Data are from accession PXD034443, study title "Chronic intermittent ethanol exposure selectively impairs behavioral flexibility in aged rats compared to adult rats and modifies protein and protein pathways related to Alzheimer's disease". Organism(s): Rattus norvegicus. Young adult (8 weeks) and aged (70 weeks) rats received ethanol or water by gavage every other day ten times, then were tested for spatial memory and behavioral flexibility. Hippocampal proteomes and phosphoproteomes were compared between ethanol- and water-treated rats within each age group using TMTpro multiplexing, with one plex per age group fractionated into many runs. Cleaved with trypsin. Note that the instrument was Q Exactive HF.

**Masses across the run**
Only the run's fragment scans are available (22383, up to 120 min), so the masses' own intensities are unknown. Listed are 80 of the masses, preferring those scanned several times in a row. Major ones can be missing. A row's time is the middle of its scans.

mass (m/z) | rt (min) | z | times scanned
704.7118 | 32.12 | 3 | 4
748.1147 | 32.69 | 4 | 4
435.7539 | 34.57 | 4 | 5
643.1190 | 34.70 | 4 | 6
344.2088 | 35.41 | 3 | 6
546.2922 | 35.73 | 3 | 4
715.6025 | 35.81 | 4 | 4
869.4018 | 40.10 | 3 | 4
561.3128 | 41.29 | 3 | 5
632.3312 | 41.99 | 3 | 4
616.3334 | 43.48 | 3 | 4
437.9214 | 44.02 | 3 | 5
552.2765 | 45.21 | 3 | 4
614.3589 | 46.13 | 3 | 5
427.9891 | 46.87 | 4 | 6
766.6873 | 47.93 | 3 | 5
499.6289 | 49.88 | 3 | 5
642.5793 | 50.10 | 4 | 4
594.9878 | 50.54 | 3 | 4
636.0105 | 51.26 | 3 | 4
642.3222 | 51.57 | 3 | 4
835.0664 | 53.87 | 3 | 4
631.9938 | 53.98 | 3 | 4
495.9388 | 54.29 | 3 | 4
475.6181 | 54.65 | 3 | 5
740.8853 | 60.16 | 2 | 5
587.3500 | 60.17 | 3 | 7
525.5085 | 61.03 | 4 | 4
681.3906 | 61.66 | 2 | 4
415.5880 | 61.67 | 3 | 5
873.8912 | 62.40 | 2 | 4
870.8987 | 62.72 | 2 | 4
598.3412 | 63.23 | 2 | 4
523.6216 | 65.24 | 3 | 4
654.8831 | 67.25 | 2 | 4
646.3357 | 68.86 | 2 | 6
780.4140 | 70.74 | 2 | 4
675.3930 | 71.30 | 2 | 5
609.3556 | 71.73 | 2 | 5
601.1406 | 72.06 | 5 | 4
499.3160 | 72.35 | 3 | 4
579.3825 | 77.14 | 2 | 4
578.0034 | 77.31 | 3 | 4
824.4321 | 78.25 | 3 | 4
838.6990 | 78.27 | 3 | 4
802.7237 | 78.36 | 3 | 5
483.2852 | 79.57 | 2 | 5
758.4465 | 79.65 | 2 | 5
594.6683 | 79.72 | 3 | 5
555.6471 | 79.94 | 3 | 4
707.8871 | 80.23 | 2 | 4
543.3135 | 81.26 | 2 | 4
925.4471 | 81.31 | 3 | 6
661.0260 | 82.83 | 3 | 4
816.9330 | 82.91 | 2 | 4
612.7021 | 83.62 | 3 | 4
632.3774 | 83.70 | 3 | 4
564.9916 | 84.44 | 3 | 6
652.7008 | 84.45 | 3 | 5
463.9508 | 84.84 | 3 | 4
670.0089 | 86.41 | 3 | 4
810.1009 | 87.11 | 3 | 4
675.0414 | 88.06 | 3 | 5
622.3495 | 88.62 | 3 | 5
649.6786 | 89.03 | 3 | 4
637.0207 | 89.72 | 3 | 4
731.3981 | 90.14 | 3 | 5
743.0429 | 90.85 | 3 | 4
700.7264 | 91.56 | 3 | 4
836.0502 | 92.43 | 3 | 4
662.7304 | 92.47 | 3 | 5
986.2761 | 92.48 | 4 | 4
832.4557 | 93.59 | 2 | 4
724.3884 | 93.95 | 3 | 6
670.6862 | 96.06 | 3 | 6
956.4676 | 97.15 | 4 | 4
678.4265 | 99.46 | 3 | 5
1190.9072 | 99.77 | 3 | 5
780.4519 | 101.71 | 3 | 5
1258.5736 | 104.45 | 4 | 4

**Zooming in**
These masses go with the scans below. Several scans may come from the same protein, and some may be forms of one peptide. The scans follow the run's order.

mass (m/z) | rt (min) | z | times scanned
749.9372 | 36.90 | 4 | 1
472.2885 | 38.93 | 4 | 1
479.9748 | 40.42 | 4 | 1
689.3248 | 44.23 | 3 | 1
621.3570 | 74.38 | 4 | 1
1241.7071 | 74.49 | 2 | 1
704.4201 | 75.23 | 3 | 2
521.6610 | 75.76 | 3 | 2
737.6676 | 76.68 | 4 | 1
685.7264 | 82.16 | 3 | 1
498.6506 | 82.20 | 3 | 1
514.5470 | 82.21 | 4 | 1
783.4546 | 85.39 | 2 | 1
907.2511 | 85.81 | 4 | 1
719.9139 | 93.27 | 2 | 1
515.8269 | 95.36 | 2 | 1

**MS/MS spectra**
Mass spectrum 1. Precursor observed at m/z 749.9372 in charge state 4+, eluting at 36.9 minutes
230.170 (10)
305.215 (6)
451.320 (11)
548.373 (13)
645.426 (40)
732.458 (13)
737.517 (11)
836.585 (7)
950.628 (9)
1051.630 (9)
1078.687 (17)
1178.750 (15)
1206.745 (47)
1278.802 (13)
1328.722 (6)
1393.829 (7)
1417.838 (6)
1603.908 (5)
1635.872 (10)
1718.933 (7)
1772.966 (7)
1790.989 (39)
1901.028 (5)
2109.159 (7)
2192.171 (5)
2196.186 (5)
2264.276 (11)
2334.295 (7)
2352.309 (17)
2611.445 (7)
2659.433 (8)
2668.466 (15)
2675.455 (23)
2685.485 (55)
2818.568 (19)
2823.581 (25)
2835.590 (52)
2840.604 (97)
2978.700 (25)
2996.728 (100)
Peak identities:
m/z 2996.728: precursor
m/z 1206.745: b5
m/z 645.426: y3
m/z 1790.989: y11
m/z 1078.687: b4
m/z 2352.309: b13
m/z 1178.750: a5
m/z 732.458: y4
m/z 1278.802: y6
m/z 548.373: y2
m/z 451.320: y1
m/z 737.517: b1
m/z 950.628: b3
m/z 1718.933: b10
m/z 1393.829: y7
m/z 1772.966: y11-H2O
m/z 2334.295: b13-H2O
m/z 836.585: b2
m/z 1417.838: b7
m/z 305.215: intact tag
m/z 1901.028: y12-H2O
m/z 1603.908: b9
Hits:
1. (tmtpro)-K(tmtpro)VNQQPNAN(deam)DK(tmtpro)NSPPK(tmtpro) (highly likely, 90%)
2. (tmtpro)-K(tmtpro)VNQQPN(deam)ANDK(tmtpro)NSPPK(tmtpro) (less likely, 5%)
Source protein: Ubiquitin carboxyl-terminal hydrolase (Usp14, Q5U2N2)

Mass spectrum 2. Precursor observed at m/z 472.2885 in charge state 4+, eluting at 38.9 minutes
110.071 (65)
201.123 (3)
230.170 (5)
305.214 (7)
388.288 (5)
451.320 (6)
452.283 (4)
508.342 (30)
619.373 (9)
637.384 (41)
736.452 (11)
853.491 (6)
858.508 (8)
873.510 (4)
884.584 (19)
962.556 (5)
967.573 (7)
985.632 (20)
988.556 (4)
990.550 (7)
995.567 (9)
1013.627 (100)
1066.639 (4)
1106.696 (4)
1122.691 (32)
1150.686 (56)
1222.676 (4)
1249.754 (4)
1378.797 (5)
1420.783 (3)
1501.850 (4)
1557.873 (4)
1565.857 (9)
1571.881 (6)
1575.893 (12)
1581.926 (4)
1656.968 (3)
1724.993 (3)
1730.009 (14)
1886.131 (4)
Peak identities:
m/z 1013.627: b3
m/z 110.071: imm(H)
m/z 1150.686: b4
m/z 637.384: y3
m/z 1122.691: a4
m/z 508.342: y2
m/z 985.632: a3
m/z 884.584: b2
m/z 736.452: y4
m/z 619.373: y3-H2O
m/z 305.214: intact tag
m/z 451.320: y1
m/z 1378.797: b6
m/z 452.283: b1
m/z 1886.131: precursor
m/z 873.510: y5
m/z 1249.754: b5
Hits:
1. (tmtpro)-FK(tmtpro)EHVEGK(tmtpro) (almost certain, 99%)
Source protein: Aminopeptidase (Npepps, F1M9V7)

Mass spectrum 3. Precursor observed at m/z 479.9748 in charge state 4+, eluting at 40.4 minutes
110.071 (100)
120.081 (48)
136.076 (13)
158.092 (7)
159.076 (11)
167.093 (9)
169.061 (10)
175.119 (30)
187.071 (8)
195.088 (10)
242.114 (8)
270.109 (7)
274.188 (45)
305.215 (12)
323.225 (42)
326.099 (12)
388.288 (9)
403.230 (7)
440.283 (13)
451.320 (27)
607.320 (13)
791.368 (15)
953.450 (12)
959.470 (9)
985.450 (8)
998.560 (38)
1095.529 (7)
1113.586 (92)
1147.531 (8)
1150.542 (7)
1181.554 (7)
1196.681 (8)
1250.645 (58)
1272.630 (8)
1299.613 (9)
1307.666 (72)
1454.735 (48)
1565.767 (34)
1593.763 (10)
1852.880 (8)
Peak identities:
m/z 110.071: imm(H)
m/z 120.081: imm(F)
m/z 274.188: y2
m/z 175.119: y1
m/z 791.368: y7-H2O
m/z 607.320: y5
m/z 305.215: intact tag
m/z 985.450: y9-H2O
m/z 158.092: y1-NH3
m/z 403.230: y3
Hits:
1. (tmtpro)-M(ox)DAEFGHDSGFEVR (highly likely, 85%)
Source protein: Amyloid-beta precursor protein (App, P08592)

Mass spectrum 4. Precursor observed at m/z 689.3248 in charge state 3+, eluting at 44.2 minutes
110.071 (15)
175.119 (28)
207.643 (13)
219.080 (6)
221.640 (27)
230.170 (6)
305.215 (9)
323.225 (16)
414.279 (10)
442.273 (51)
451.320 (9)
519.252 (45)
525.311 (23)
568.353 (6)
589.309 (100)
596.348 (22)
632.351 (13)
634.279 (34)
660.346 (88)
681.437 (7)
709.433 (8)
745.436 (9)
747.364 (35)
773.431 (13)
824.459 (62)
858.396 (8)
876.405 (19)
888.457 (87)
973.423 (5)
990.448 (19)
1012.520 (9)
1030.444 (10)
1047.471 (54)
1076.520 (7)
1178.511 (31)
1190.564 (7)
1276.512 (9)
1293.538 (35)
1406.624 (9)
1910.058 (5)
Peak identities:
m/z 589.309: b2
m/z 660.346: b3
m/z 888.457: b5
m/z 824.459: b5-CH4SO
m/z 1047.471: y9
m/z 442.273: b1
m/z 519.252: y4
m/z 1293.538: y11
m/z 747.364: y6
m/z 634.279: y5
m/z 1178.511: y10
m/z 175.119: y1
m/z 221.640: b1²⁺
m/z 525.311: b2-CH4SO
m/z 596.348: b3-CH4SO
m/z 990.448: y8
m/z 876.405: y7
m/z 110.071: imm(H)
m/z 773.431: b4
m/z 632.351: a3
m/z 1030.444: y9-NH3
m/z 414.279: a1
m/z 305.215: intact tag
m/z 745.436: a4
m/z 1012.520: b7-CH4SO
m/z 1276.512: y11-NH3
m/z 1406.624: y12
m/z 858.396: y7-H2O
m/z 709.433: b4-CH4SO
m/z 1190.564: b8
m/z 1076.520: b7
m/z 219.080: internal-M(ox)A
m/z 973.423: y8-NH3
Hits:
1. (tmtpro)-HM(ox)ALDMGNEIDTQN(deam)R (highly likely, 90%)
2. (tmtpro)-HM(ox)ALDMGNEIDTQ(deam)NR (less likely, 5%)
Source protein: Synaptosomal-associated protein 25 (Snap25, P60881)

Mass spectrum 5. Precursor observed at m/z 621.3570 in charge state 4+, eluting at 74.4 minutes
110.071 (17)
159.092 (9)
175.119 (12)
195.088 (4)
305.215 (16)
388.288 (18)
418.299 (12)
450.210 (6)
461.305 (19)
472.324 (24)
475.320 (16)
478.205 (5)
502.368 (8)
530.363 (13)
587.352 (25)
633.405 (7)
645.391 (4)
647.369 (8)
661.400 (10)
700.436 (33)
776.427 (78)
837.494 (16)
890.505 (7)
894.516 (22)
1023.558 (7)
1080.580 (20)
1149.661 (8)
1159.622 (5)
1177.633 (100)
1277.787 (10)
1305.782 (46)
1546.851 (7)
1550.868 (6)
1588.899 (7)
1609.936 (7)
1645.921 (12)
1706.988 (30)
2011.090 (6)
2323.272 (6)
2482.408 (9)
Peak identities:
m/z 1177.633: y11
m/z 776.427: b4
m/z 1305.782: b6
m/z 700.436: y6
m/z 1706.988: y13
m/z 587.352: y5
m/z 472.324: y4
m/z 894.516: y8
m/z 1080.580: y10
m/z 110.071: imm(H)
m/z 305.215: intact tag
m/z 837.494: y7
m/z 475.320: b2
m/z 530.363: internal-PK(tmtpro)
m/z 175.119: y1
m/z 418.299: b1
m/z 1645.921: b10
m/z 661.400: b3
m/z 1277.787: a6
m/z 2482.408: precursor
m/z 159.092: imm(W)
m/z 502.368: internal-PK(tmtpro)-CO
m/z 1588.899: b9
m/z 1023.558: y9
m/z 1609.936: y12
m/z 633.405: a3
m/z 2011.090: b13
m/z 1159.622: y11-H2O
m/z 478.205: internal-PGEGH
m/z 195.088: internal-GH
m/z 645.391: internal-DPK(tmtpro)
Hits:
1. (tmtpro)-LGWDPK(tmtpro)PGEGHLDALLR (almost certain, 99%)
Source protein: Aminopeptidase (Npepps, F1M9V7)

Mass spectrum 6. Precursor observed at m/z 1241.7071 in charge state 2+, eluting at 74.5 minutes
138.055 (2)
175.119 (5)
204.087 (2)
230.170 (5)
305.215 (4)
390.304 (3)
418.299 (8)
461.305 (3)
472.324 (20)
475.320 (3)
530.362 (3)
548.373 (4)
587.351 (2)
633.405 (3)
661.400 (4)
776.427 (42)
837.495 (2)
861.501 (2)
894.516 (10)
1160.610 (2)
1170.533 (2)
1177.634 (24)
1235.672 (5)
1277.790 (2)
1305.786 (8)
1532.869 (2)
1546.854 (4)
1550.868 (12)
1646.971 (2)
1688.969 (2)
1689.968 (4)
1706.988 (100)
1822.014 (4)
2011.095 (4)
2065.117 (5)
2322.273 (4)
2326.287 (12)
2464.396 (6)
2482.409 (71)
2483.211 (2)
Same neutral mass as scan 5, in a different charge state and at about the same time. The peaks in common include that scan's b13, y1, y4, y5, y7, y8, y11 and y13.
Peak identities:
m/z 1706.988: y13
m/z 2482.409: precursor
m/z 776.427: b4
m/z 1177.634: y11
m/z 472.324: y4
m/z 894.516: y8
m/z 1305.786: b6
m/z 418.299: b1
m/z 175.119: y1
m/z 2065.117: y16
m/z 1689.968: y13-NH3
m/z 305.215: intact tag
m/z 1822.014: y14
m/z 2011.095: b13
m/z 661.400: b3
m/z 475.320: b2
m/z 633.405: a3
m/z 530.362: internal-PK(tmtpro)
m/z 390.304: a1
m/z 587.351: y5
m/z 1277.790: a6
m/z 1160.610: y11-NH3
m/z 837.495: y7
m/z 1688.969: y13-H2O
Hits:
1. (tmtpro)-LGWDPK(tmtpro)PGEGHLDALLR (almost certain, 99%)
Source protein: Aminopeptidase (Npepps, F1M9V7)

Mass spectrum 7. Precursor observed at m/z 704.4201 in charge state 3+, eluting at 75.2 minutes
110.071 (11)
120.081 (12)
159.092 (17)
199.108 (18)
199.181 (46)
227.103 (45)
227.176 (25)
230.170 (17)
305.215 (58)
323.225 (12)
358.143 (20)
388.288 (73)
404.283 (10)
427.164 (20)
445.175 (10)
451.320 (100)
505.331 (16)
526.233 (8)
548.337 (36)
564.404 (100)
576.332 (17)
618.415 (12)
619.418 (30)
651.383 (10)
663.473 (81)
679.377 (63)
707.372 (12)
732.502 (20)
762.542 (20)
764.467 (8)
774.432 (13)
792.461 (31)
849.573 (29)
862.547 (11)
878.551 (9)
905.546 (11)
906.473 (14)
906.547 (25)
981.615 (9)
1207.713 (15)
Peak identities:
m/z 564.404: y2
m/z 451.320: y1
m/z 663.473: y3
m/z 679.377: internal-MDK(tmtpro)
m/z 305.215: intact tag
m/z 199.181: a2
m/z 792.461: internal-LMDK(tmtpro)
m/z 849.573: y5
m/z 227.176: b2
m/z 762.542: y4
m/z 358.143: internal-PEM
m/z 774.432: b11²⁺
m/z 905.546: b5
m/z 445.175: internal-PEMS
Hits:
1. ILMDK(tmtpro)PEMSVVLK(tmtpro) (almost certain, 99%)
Source protein: Aminopeptidase (Npepps, F1M9V7)

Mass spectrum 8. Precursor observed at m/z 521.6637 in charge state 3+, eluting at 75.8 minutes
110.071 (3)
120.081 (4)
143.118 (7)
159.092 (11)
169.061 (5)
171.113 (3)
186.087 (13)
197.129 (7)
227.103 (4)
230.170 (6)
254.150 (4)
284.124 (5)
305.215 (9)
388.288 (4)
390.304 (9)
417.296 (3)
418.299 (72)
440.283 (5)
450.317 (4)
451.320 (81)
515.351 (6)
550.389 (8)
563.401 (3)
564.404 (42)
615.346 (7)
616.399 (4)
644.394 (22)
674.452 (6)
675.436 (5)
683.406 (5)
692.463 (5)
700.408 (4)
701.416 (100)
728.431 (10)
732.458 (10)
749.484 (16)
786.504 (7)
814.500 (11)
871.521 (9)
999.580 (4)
Peak identities:
m/z 701.416: b4
m/z 451.320: y1
m/z 418.299: b1
m/z 564.404: y2
m/z 644.394: b3
m/z 749.484: y4
m/z 186.087: internal-GQ
m/z 814.500: b5
m/z 732.458: y4-NH3
m/z 871.521: b6
m/z 390.304: a1
m/z 305.215: intact tag
m/z 143.118: internal-GI-CO
m/z 786.504: a5
m/z 515.351: b2
m/z 674.452: y3-H2O
m/z 284.124: internal-PEG
m/z 683.406: b4-H2O
m/z 675.436: y3-NH3
m/z 692.463: y3
m/z 999.580: b7
m/z 616.399: a3
m/z 227.103: internal-PE
m/z 171.113: internal-GI
Hits:
1. (tmtpro)-LPEGIGQLK(tmtpro) (almost certain, 99%)
Source protein: Scribble planar cell polarity protein (Scrib, A0ABK0LKA1)

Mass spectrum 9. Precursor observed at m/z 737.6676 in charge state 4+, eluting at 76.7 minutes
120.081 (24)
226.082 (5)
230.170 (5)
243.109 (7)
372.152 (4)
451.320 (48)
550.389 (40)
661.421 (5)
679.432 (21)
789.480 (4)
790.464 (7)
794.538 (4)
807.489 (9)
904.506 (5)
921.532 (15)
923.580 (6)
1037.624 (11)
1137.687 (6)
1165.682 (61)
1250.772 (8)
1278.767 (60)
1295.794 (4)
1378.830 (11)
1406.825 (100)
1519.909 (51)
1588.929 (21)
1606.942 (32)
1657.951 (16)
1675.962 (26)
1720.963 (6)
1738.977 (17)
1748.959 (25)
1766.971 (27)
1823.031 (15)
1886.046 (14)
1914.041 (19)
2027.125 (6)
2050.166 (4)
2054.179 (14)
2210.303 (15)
Peak identities:
m/z 1406.825: b7
m/z 1165.682: b5
m/z 1278.767: b6
m/z 1519.909: b8
m/z 451.320: y1
m/z 550.389: y2
m/z 1606.942: b9
m/z 1766.971: b10
m/z 1748.959: b10-H2O
m/z 120.081: imm(F)
m/z 679.432: y3
m/z 1588.929: b9-H2O
m/z 1914.041: b11
m/z 1738.977: a10
m/z 921.532: y5
m/z 1886.046: a11
m/z 1037.624: b4
m/z 1378.830: a7
m/z 807.489: y4
m/z 1250.772: a6
m/z 243.109: internal-NQ
m/z 790.464: y4-NH3
m/z 2027.125: b12
m/z 923.580: b3
m/z 1137.687: a5
m/z 904.506: y5-NH3
m/z 661.421: y3-H2O
m/z 789.480: y4-H2O
m/z 794.538: b2
m/z 372.152: internal-ENQ
Hits:
1. (tmtpro)-GK(tmtpro)ENQLQLSC(cam)FINQEVK(tmtpro) (almost certain, 99%)
Source protein: Ubiquitin carboxyl-terminal hydrolase (Usp14, Q5U2N2)

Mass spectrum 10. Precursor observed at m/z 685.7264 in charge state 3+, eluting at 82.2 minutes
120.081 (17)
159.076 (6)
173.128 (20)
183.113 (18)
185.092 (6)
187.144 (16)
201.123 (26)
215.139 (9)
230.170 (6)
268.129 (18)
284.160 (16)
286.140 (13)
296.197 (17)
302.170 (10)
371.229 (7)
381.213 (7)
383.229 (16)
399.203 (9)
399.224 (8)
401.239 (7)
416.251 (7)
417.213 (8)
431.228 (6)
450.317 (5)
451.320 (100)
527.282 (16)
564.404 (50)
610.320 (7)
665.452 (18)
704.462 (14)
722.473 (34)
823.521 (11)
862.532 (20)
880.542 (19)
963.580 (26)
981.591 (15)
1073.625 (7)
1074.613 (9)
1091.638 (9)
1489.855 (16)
Peak identities:
m/z 451.320: y1
m/z 564.404: y2
m/z 722.473: y4
m/z 963.580: y7-H2O
m/z 201.123: b2
m/z 862.532: y6-H2O
m/z 173.128: a2
m/z 880.542: y6
m/z 665.452: y3
m/z 268.129: internal-PST-H2O
m/z 183.113: b2-H2O
m/z 296.197: b3-H2O
m/z 120.081: imm(F)
m/z 527.282: internal-PSTLQ
m/z 383.229: b4-H2O
m/z 284.160: internal-TLS-H2O
m/z 1489.855: y12-H2O
m/z 187.144: internal-TL-CO
m/z 981.591: y7
m/z 704.462: y4-H2O
m/z 286.140: internal-PST
m/z 823.521: y5
m/z 302.170: internal-TLS
m/z 215.139: internal-TL
m/z 1091.638: y8-H2O
m/z 399.224: internal-PSTL
m/z 401.239: b4
m/z 159.076: internal-TG
m/z 185.092: internal-PS
Hits:
1. VTLSFPSTLQTGTGTLK(tmtpro) (almost certain, 99%)
Source protein: Aminopeptidase (Npepps, F1M9V7)

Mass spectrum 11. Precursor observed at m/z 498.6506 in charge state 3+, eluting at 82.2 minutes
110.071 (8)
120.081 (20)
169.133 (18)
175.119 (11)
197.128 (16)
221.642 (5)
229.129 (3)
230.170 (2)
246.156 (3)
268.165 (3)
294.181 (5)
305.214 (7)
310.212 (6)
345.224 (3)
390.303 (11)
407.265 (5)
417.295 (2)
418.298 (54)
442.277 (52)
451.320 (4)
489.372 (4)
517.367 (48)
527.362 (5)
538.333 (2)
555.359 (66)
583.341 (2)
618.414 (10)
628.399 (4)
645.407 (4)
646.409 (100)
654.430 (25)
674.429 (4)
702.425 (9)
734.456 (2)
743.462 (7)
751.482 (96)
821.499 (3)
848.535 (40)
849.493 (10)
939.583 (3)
Peak identities:
m/z 646.409: b3
m/z 751.482: y7
m/z 555.359: y5
m/z 418.298: b1
m/z 442.277: y4
m/z 517.367: b2
m/z 848.535: y8
m/z 654.430: y6
m/z 169.133: internal-PV-CO
m/z 197.128: internal-PV
m/z 390.303: a1
m/z 175.119: y1
m/z 618.414: a3
m/z 305.214: intact tag
m/z 743.462: b4
m/z 310.212: internal-PVL
m/z 221.642: y4²⁺
m/z 294.181: internal-PPV
m/z 407.265: internal-PPVL
m/z 489.372: a2
m/z 628.399: b3-H2O
m/z 229.129: y2-NH3
m/z 345.224: y3
m/z 268.165: internal-PVA
m/z 939.583: b6
m/z 246.156: y2
m/z 734.456: y7-NH3
m/z 538.333: y5-NH3
Hits:
1. (tmtpro)-LVEPPVLPVAR (almost certain, 99%)
Source protein: RCG59981 (Elfn2, A6HSL8)

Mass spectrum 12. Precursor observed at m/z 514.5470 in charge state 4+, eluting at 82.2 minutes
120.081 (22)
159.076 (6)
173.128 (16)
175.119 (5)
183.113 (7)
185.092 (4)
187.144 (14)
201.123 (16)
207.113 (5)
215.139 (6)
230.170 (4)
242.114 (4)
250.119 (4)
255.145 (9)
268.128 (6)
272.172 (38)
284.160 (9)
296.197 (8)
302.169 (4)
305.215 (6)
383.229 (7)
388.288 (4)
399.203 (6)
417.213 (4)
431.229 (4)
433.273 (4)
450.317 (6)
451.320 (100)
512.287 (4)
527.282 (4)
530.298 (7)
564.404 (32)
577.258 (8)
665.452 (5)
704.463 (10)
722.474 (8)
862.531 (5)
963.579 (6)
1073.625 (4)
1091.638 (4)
Same neutral mass as scan 10, at another charge and at about the same time. Shared peaks include scan 10's b2, y1, y2, y3 and y4.
Peak identities:
m/z 451.320: y1
m/z 564.404: y2
m/z 120.081: imm(F)
m/z 201.123: b2
m/z 173.128: a2
m/z 187.144: internal-TL-CO
m/z 704.463: y4-H2O
m/z 284.160: internal-TLS-H2O
m/z 722.474: y4
m/z 296.197: b3-H2O
m/z 183.113: b2-H2O
m/z 530.298: b5-H2O
m/z 383.229: b4-H2O
m/z 215.139: internal-TL
m/z 159.076: internal-TG
m/z 305.215: intact tag
m/z 963.579: y7-H2O
m/z 665.452: y3
m/z 862.531: y6-H2O
m/z 302.169: internal-TLS
m/z 527.282: internal-PSTLQ
m/z 185.092: internal-PS
m/z 1091.638: y8-H2O
Hits:
1. VTLSFPSTLQTGTGTLK(tmtpro) (highly likely, 90%)
Source protein: Aminopeptidase (Npepps, F1M9V7)

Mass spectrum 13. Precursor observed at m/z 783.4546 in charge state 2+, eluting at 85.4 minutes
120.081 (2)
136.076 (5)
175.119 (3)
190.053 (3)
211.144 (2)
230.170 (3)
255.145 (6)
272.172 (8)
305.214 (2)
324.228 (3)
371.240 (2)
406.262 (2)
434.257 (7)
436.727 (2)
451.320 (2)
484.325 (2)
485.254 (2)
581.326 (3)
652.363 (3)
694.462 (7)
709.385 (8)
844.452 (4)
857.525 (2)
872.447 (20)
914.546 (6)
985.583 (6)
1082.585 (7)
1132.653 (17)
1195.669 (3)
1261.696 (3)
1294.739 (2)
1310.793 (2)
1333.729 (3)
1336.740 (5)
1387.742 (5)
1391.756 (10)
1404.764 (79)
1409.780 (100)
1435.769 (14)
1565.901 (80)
Peak identities:
m/z 1565.901: precursor
m/z 872.447: b5
m/z 1132.653: y10
m/z 272.172: y2
m/z 709.385: b4
m/z 434.257: b1
m/z 1082.585: b7
m/z 694.462: y6
m/z 985.583: y9
m/z 914.546: y8
m/z 255.145: y2-NH3
m/z 136.076: imm(Y)
m/z 844.452: a5
m/z 652.363: b3
m/z 1195.669: b8
m/z 581.326: b2
m/z 324.228: internal-PLL
m/z 175.119: y1
m/z 371.240: y3
m/z 305.214: intact tag
m/z 857.525: y7
m/z 1294.739: b9
m/z 120.081: imm(F)
m/z 484.325: y4
m/z 406.262: a1
Hits:
1. (tmtpro)-EFAGYPLLVPR (almost certain, 99%)
Source protein: RCG59981 (Elfn2, A6HSL8)

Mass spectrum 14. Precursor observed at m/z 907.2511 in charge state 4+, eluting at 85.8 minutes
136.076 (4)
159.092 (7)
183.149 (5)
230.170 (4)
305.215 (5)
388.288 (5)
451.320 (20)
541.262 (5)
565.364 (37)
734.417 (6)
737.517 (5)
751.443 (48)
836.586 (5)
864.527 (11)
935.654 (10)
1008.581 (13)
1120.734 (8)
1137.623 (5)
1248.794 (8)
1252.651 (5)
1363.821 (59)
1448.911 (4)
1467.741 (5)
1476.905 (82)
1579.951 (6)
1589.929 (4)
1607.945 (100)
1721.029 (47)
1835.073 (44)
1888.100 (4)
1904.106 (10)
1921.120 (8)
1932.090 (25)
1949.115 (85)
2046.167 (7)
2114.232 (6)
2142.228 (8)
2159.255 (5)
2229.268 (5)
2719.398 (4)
Peak identities:
m/z 1607.945: b9
m/z 1949.115: b12
m/z 1476.905: b8
m/z 1363.821: b7
m/z 751.443: y3
m/z 1721.029: b10
m/z 1835.073: b11
m/z 565.364: y2
m/z 1932.090: b12-NH3
m/z 451.320: y1
m/z 1008.581: y6
m/z 864.527: y4
m/z 935.654: b3
m/z 1248.794: b6
m/z 1921.120: a12
m/z 1120.734: b5
m/z 2142.228: b14-NH3
m/z 2046.167: b13
m/z 159.092: imm(W)
m/z 1579.951: a9
m/z 734.417: y3-NH3
m/z 2159.255: b14
m/z 1252.651: y8
m/z 836.586: b2
m/z 541.262: internal-PLSQD
m/z 2229.268: b15-NH3
m/z 1137.623: y7
m/z 1467.741: y10
m/z 737.517: b1
m/z 305.215: intact tag
m/z 1448.911: a8
m/z 1589.929: b9-H2O
Hits:
1. (tmtpro)-K(tmtpro)VVGQQDLMINNPLSQDEGSLWNK(tmtpro) (almost certain, 99%)
Source protein: TBC1 domain family member 5 (Tbc1d5, A0A0G2K712)

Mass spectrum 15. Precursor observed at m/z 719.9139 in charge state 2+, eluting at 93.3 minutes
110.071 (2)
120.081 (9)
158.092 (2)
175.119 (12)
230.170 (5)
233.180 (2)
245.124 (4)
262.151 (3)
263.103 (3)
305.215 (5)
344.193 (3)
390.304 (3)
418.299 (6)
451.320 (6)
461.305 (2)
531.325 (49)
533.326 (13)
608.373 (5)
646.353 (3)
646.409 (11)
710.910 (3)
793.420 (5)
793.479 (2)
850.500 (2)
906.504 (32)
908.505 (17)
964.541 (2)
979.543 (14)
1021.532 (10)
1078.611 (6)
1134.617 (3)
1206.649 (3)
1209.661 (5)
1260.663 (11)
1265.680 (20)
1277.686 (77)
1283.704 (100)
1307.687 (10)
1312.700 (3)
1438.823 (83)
Peak identities:
m/z 1438.823: precursor
m/z 531.325: y5
m/z 906.504: y8
m/z 908.505: b5
m/z 979.543: b6
m/z 533.326: b2
m/z 175.119: y1
m/z 646.409: b3
m/z 1021.532: y9
m/z 120.081: imm(F)
m/z 1078.611: b7
m/z 418.299: b1
m/z 793.420: y7
m/z 305.215: intact tag
m/z 245.124: y2-NH3
m/z 390.304: a1
m/z 646.353: y6
m/z 262.151: y2
m/z 710.910: precursor-H2O²⁺
m/z 344.193: y3-NH3
m/z 793.479: b4
m/z 158.092: y1-NH3
Hits:
1. (tmtpro)-LDIFDAVVSR (almost certain, 99%)
Source protein: High affinity choline transporter 1 (Slc5a7, Q9JMD7)

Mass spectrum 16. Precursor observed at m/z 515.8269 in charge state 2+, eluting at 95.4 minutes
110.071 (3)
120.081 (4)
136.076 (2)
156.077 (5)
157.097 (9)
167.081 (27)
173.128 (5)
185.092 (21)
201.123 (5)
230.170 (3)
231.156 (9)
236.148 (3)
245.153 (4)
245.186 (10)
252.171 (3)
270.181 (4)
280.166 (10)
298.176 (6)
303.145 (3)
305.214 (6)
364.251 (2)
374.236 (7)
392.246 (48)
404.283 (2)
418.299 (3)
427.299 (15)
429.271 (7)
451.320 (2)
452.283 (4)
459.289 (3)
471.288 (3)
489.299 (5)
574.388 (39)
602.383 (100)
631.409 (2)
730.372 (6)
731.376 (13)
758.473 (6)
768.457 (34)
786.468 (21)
Peak identities:
m/z 602.383: b3
m/z 392.246: b1
m/z 574.388: a3
m/z 768.457: b5-H2O
m/z 167.081: internal-PS-H2O
m/z 185.092: internal-PS
m/z 786.468: b5
m/z 280.166: internal-LPS-H2O
m/z 245.186: y2
m/z 157.097: internal-PS-CO
m/z 429.271: y4
m/z 305.214: intact tag
m/z 298.176: internal-LPS
m/z 758.473: a5
m/z 201.123: internal-SL
m/z 173.128: internal-SL-CO
m/z 489.299: b2
m/z 471.288: b2-H2O
m/z 364.251: a1
Hits:
1. (tmtpro)-SPLPSLL (more likely than not, 80%)
2. (tmtpro)-SPIPSIL (less likely, 5%)
Source protein: Vesicle-associated membrane protein-associated protein A (Vapa, Q9Z270) (or a close relative)

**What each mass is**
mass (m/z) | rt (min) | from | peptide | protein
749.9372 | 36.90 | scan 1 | (tmtpro)-K(tmtpro)VNQQPNAN(deam)DK(tmtpro)NSPPK(tmtpro) (site uncertain) | Usp14
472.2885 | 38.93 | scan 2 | (tmtpro)-FK(tmtpro)EHVEGK(tmtpro) | Npepps
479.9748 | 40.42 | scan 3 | (tmtpro)-M(ox)DAEFGHDSGFEVR | App
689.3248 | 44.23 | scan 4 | (tmtpro)-HM(ox)ALDMGNEIDTQN(deam)R (site uncertain) | Snap25
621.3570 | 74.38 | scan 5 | (tmtpro)-LGWDPK(tmtpro)PGEGHLDALLR | Npepps
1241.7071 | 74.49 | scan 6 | (tmtpro)-LGWDPK(tmtpro)PGEGHLDALLR | Npepps
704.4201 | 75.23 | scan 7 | ILMDK(tmtpro)PEMSVVLK(tmtpro) | Npepps
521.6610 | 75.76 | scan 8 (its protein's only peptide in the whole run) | (tmtpro)-LPEGIGQLK(tmtpro) | Scrib (rests on one peptide)
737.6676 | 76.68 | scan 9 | (tmtpro)-GK(tmtpro)ENQLQLSC(cam)FINQEVK(tmtpro) | Usp14
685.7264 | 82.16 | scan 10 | VTLSFPSTLQTGTGTLK(tmtpro) | Npepps
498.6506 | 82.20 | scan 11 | (tmtpro)-LVEPPVLPVAR | Elfn2
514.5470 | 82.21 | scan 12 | VTLSFPSTLQTGTGTLK(tmtpro) | Npepps
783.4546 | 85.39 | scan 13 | (tmtpro)-EFAGYPLLVPR | Elfn2
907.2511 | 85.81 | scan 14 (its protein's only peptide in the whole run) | (tmtpro)-K(tmtpro)VVGQQDLMINNPLSQDEGSLWNK(tmtpro) | Tbc1d5 (rests on one peptide)
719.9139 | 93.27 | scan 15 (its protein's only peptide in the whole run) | (tmtpro)-LDIFDAVVSR | Slc5a7 (rests on one peptide)
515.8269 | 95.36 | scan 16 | (tmtpro)-SPLPSLL (I or L uncertain) | Vapa (or a close relative)

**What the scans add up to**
- Scans 1 and 9: 2 peptides of Ubiquitin carboxyl-terminal hydrolase (Usp14, Q5U2N2). These scans cover residues 268-284 and 381-396 of its 493 residues.
- Scans 2, 5, 6, 7, 10 and 12: 4 peptides of Aminopeptidase (Npepps, F1M9V7). These scans cover residues 130-146, 560-572, 691-707 and 730-737 of its 920 residues.
- Scans 11 and 13: 2 peptides of RCG59981 (Elfn2, A6HSL8). These scans cover residues 220-230 and 459-469 of its 881 residues.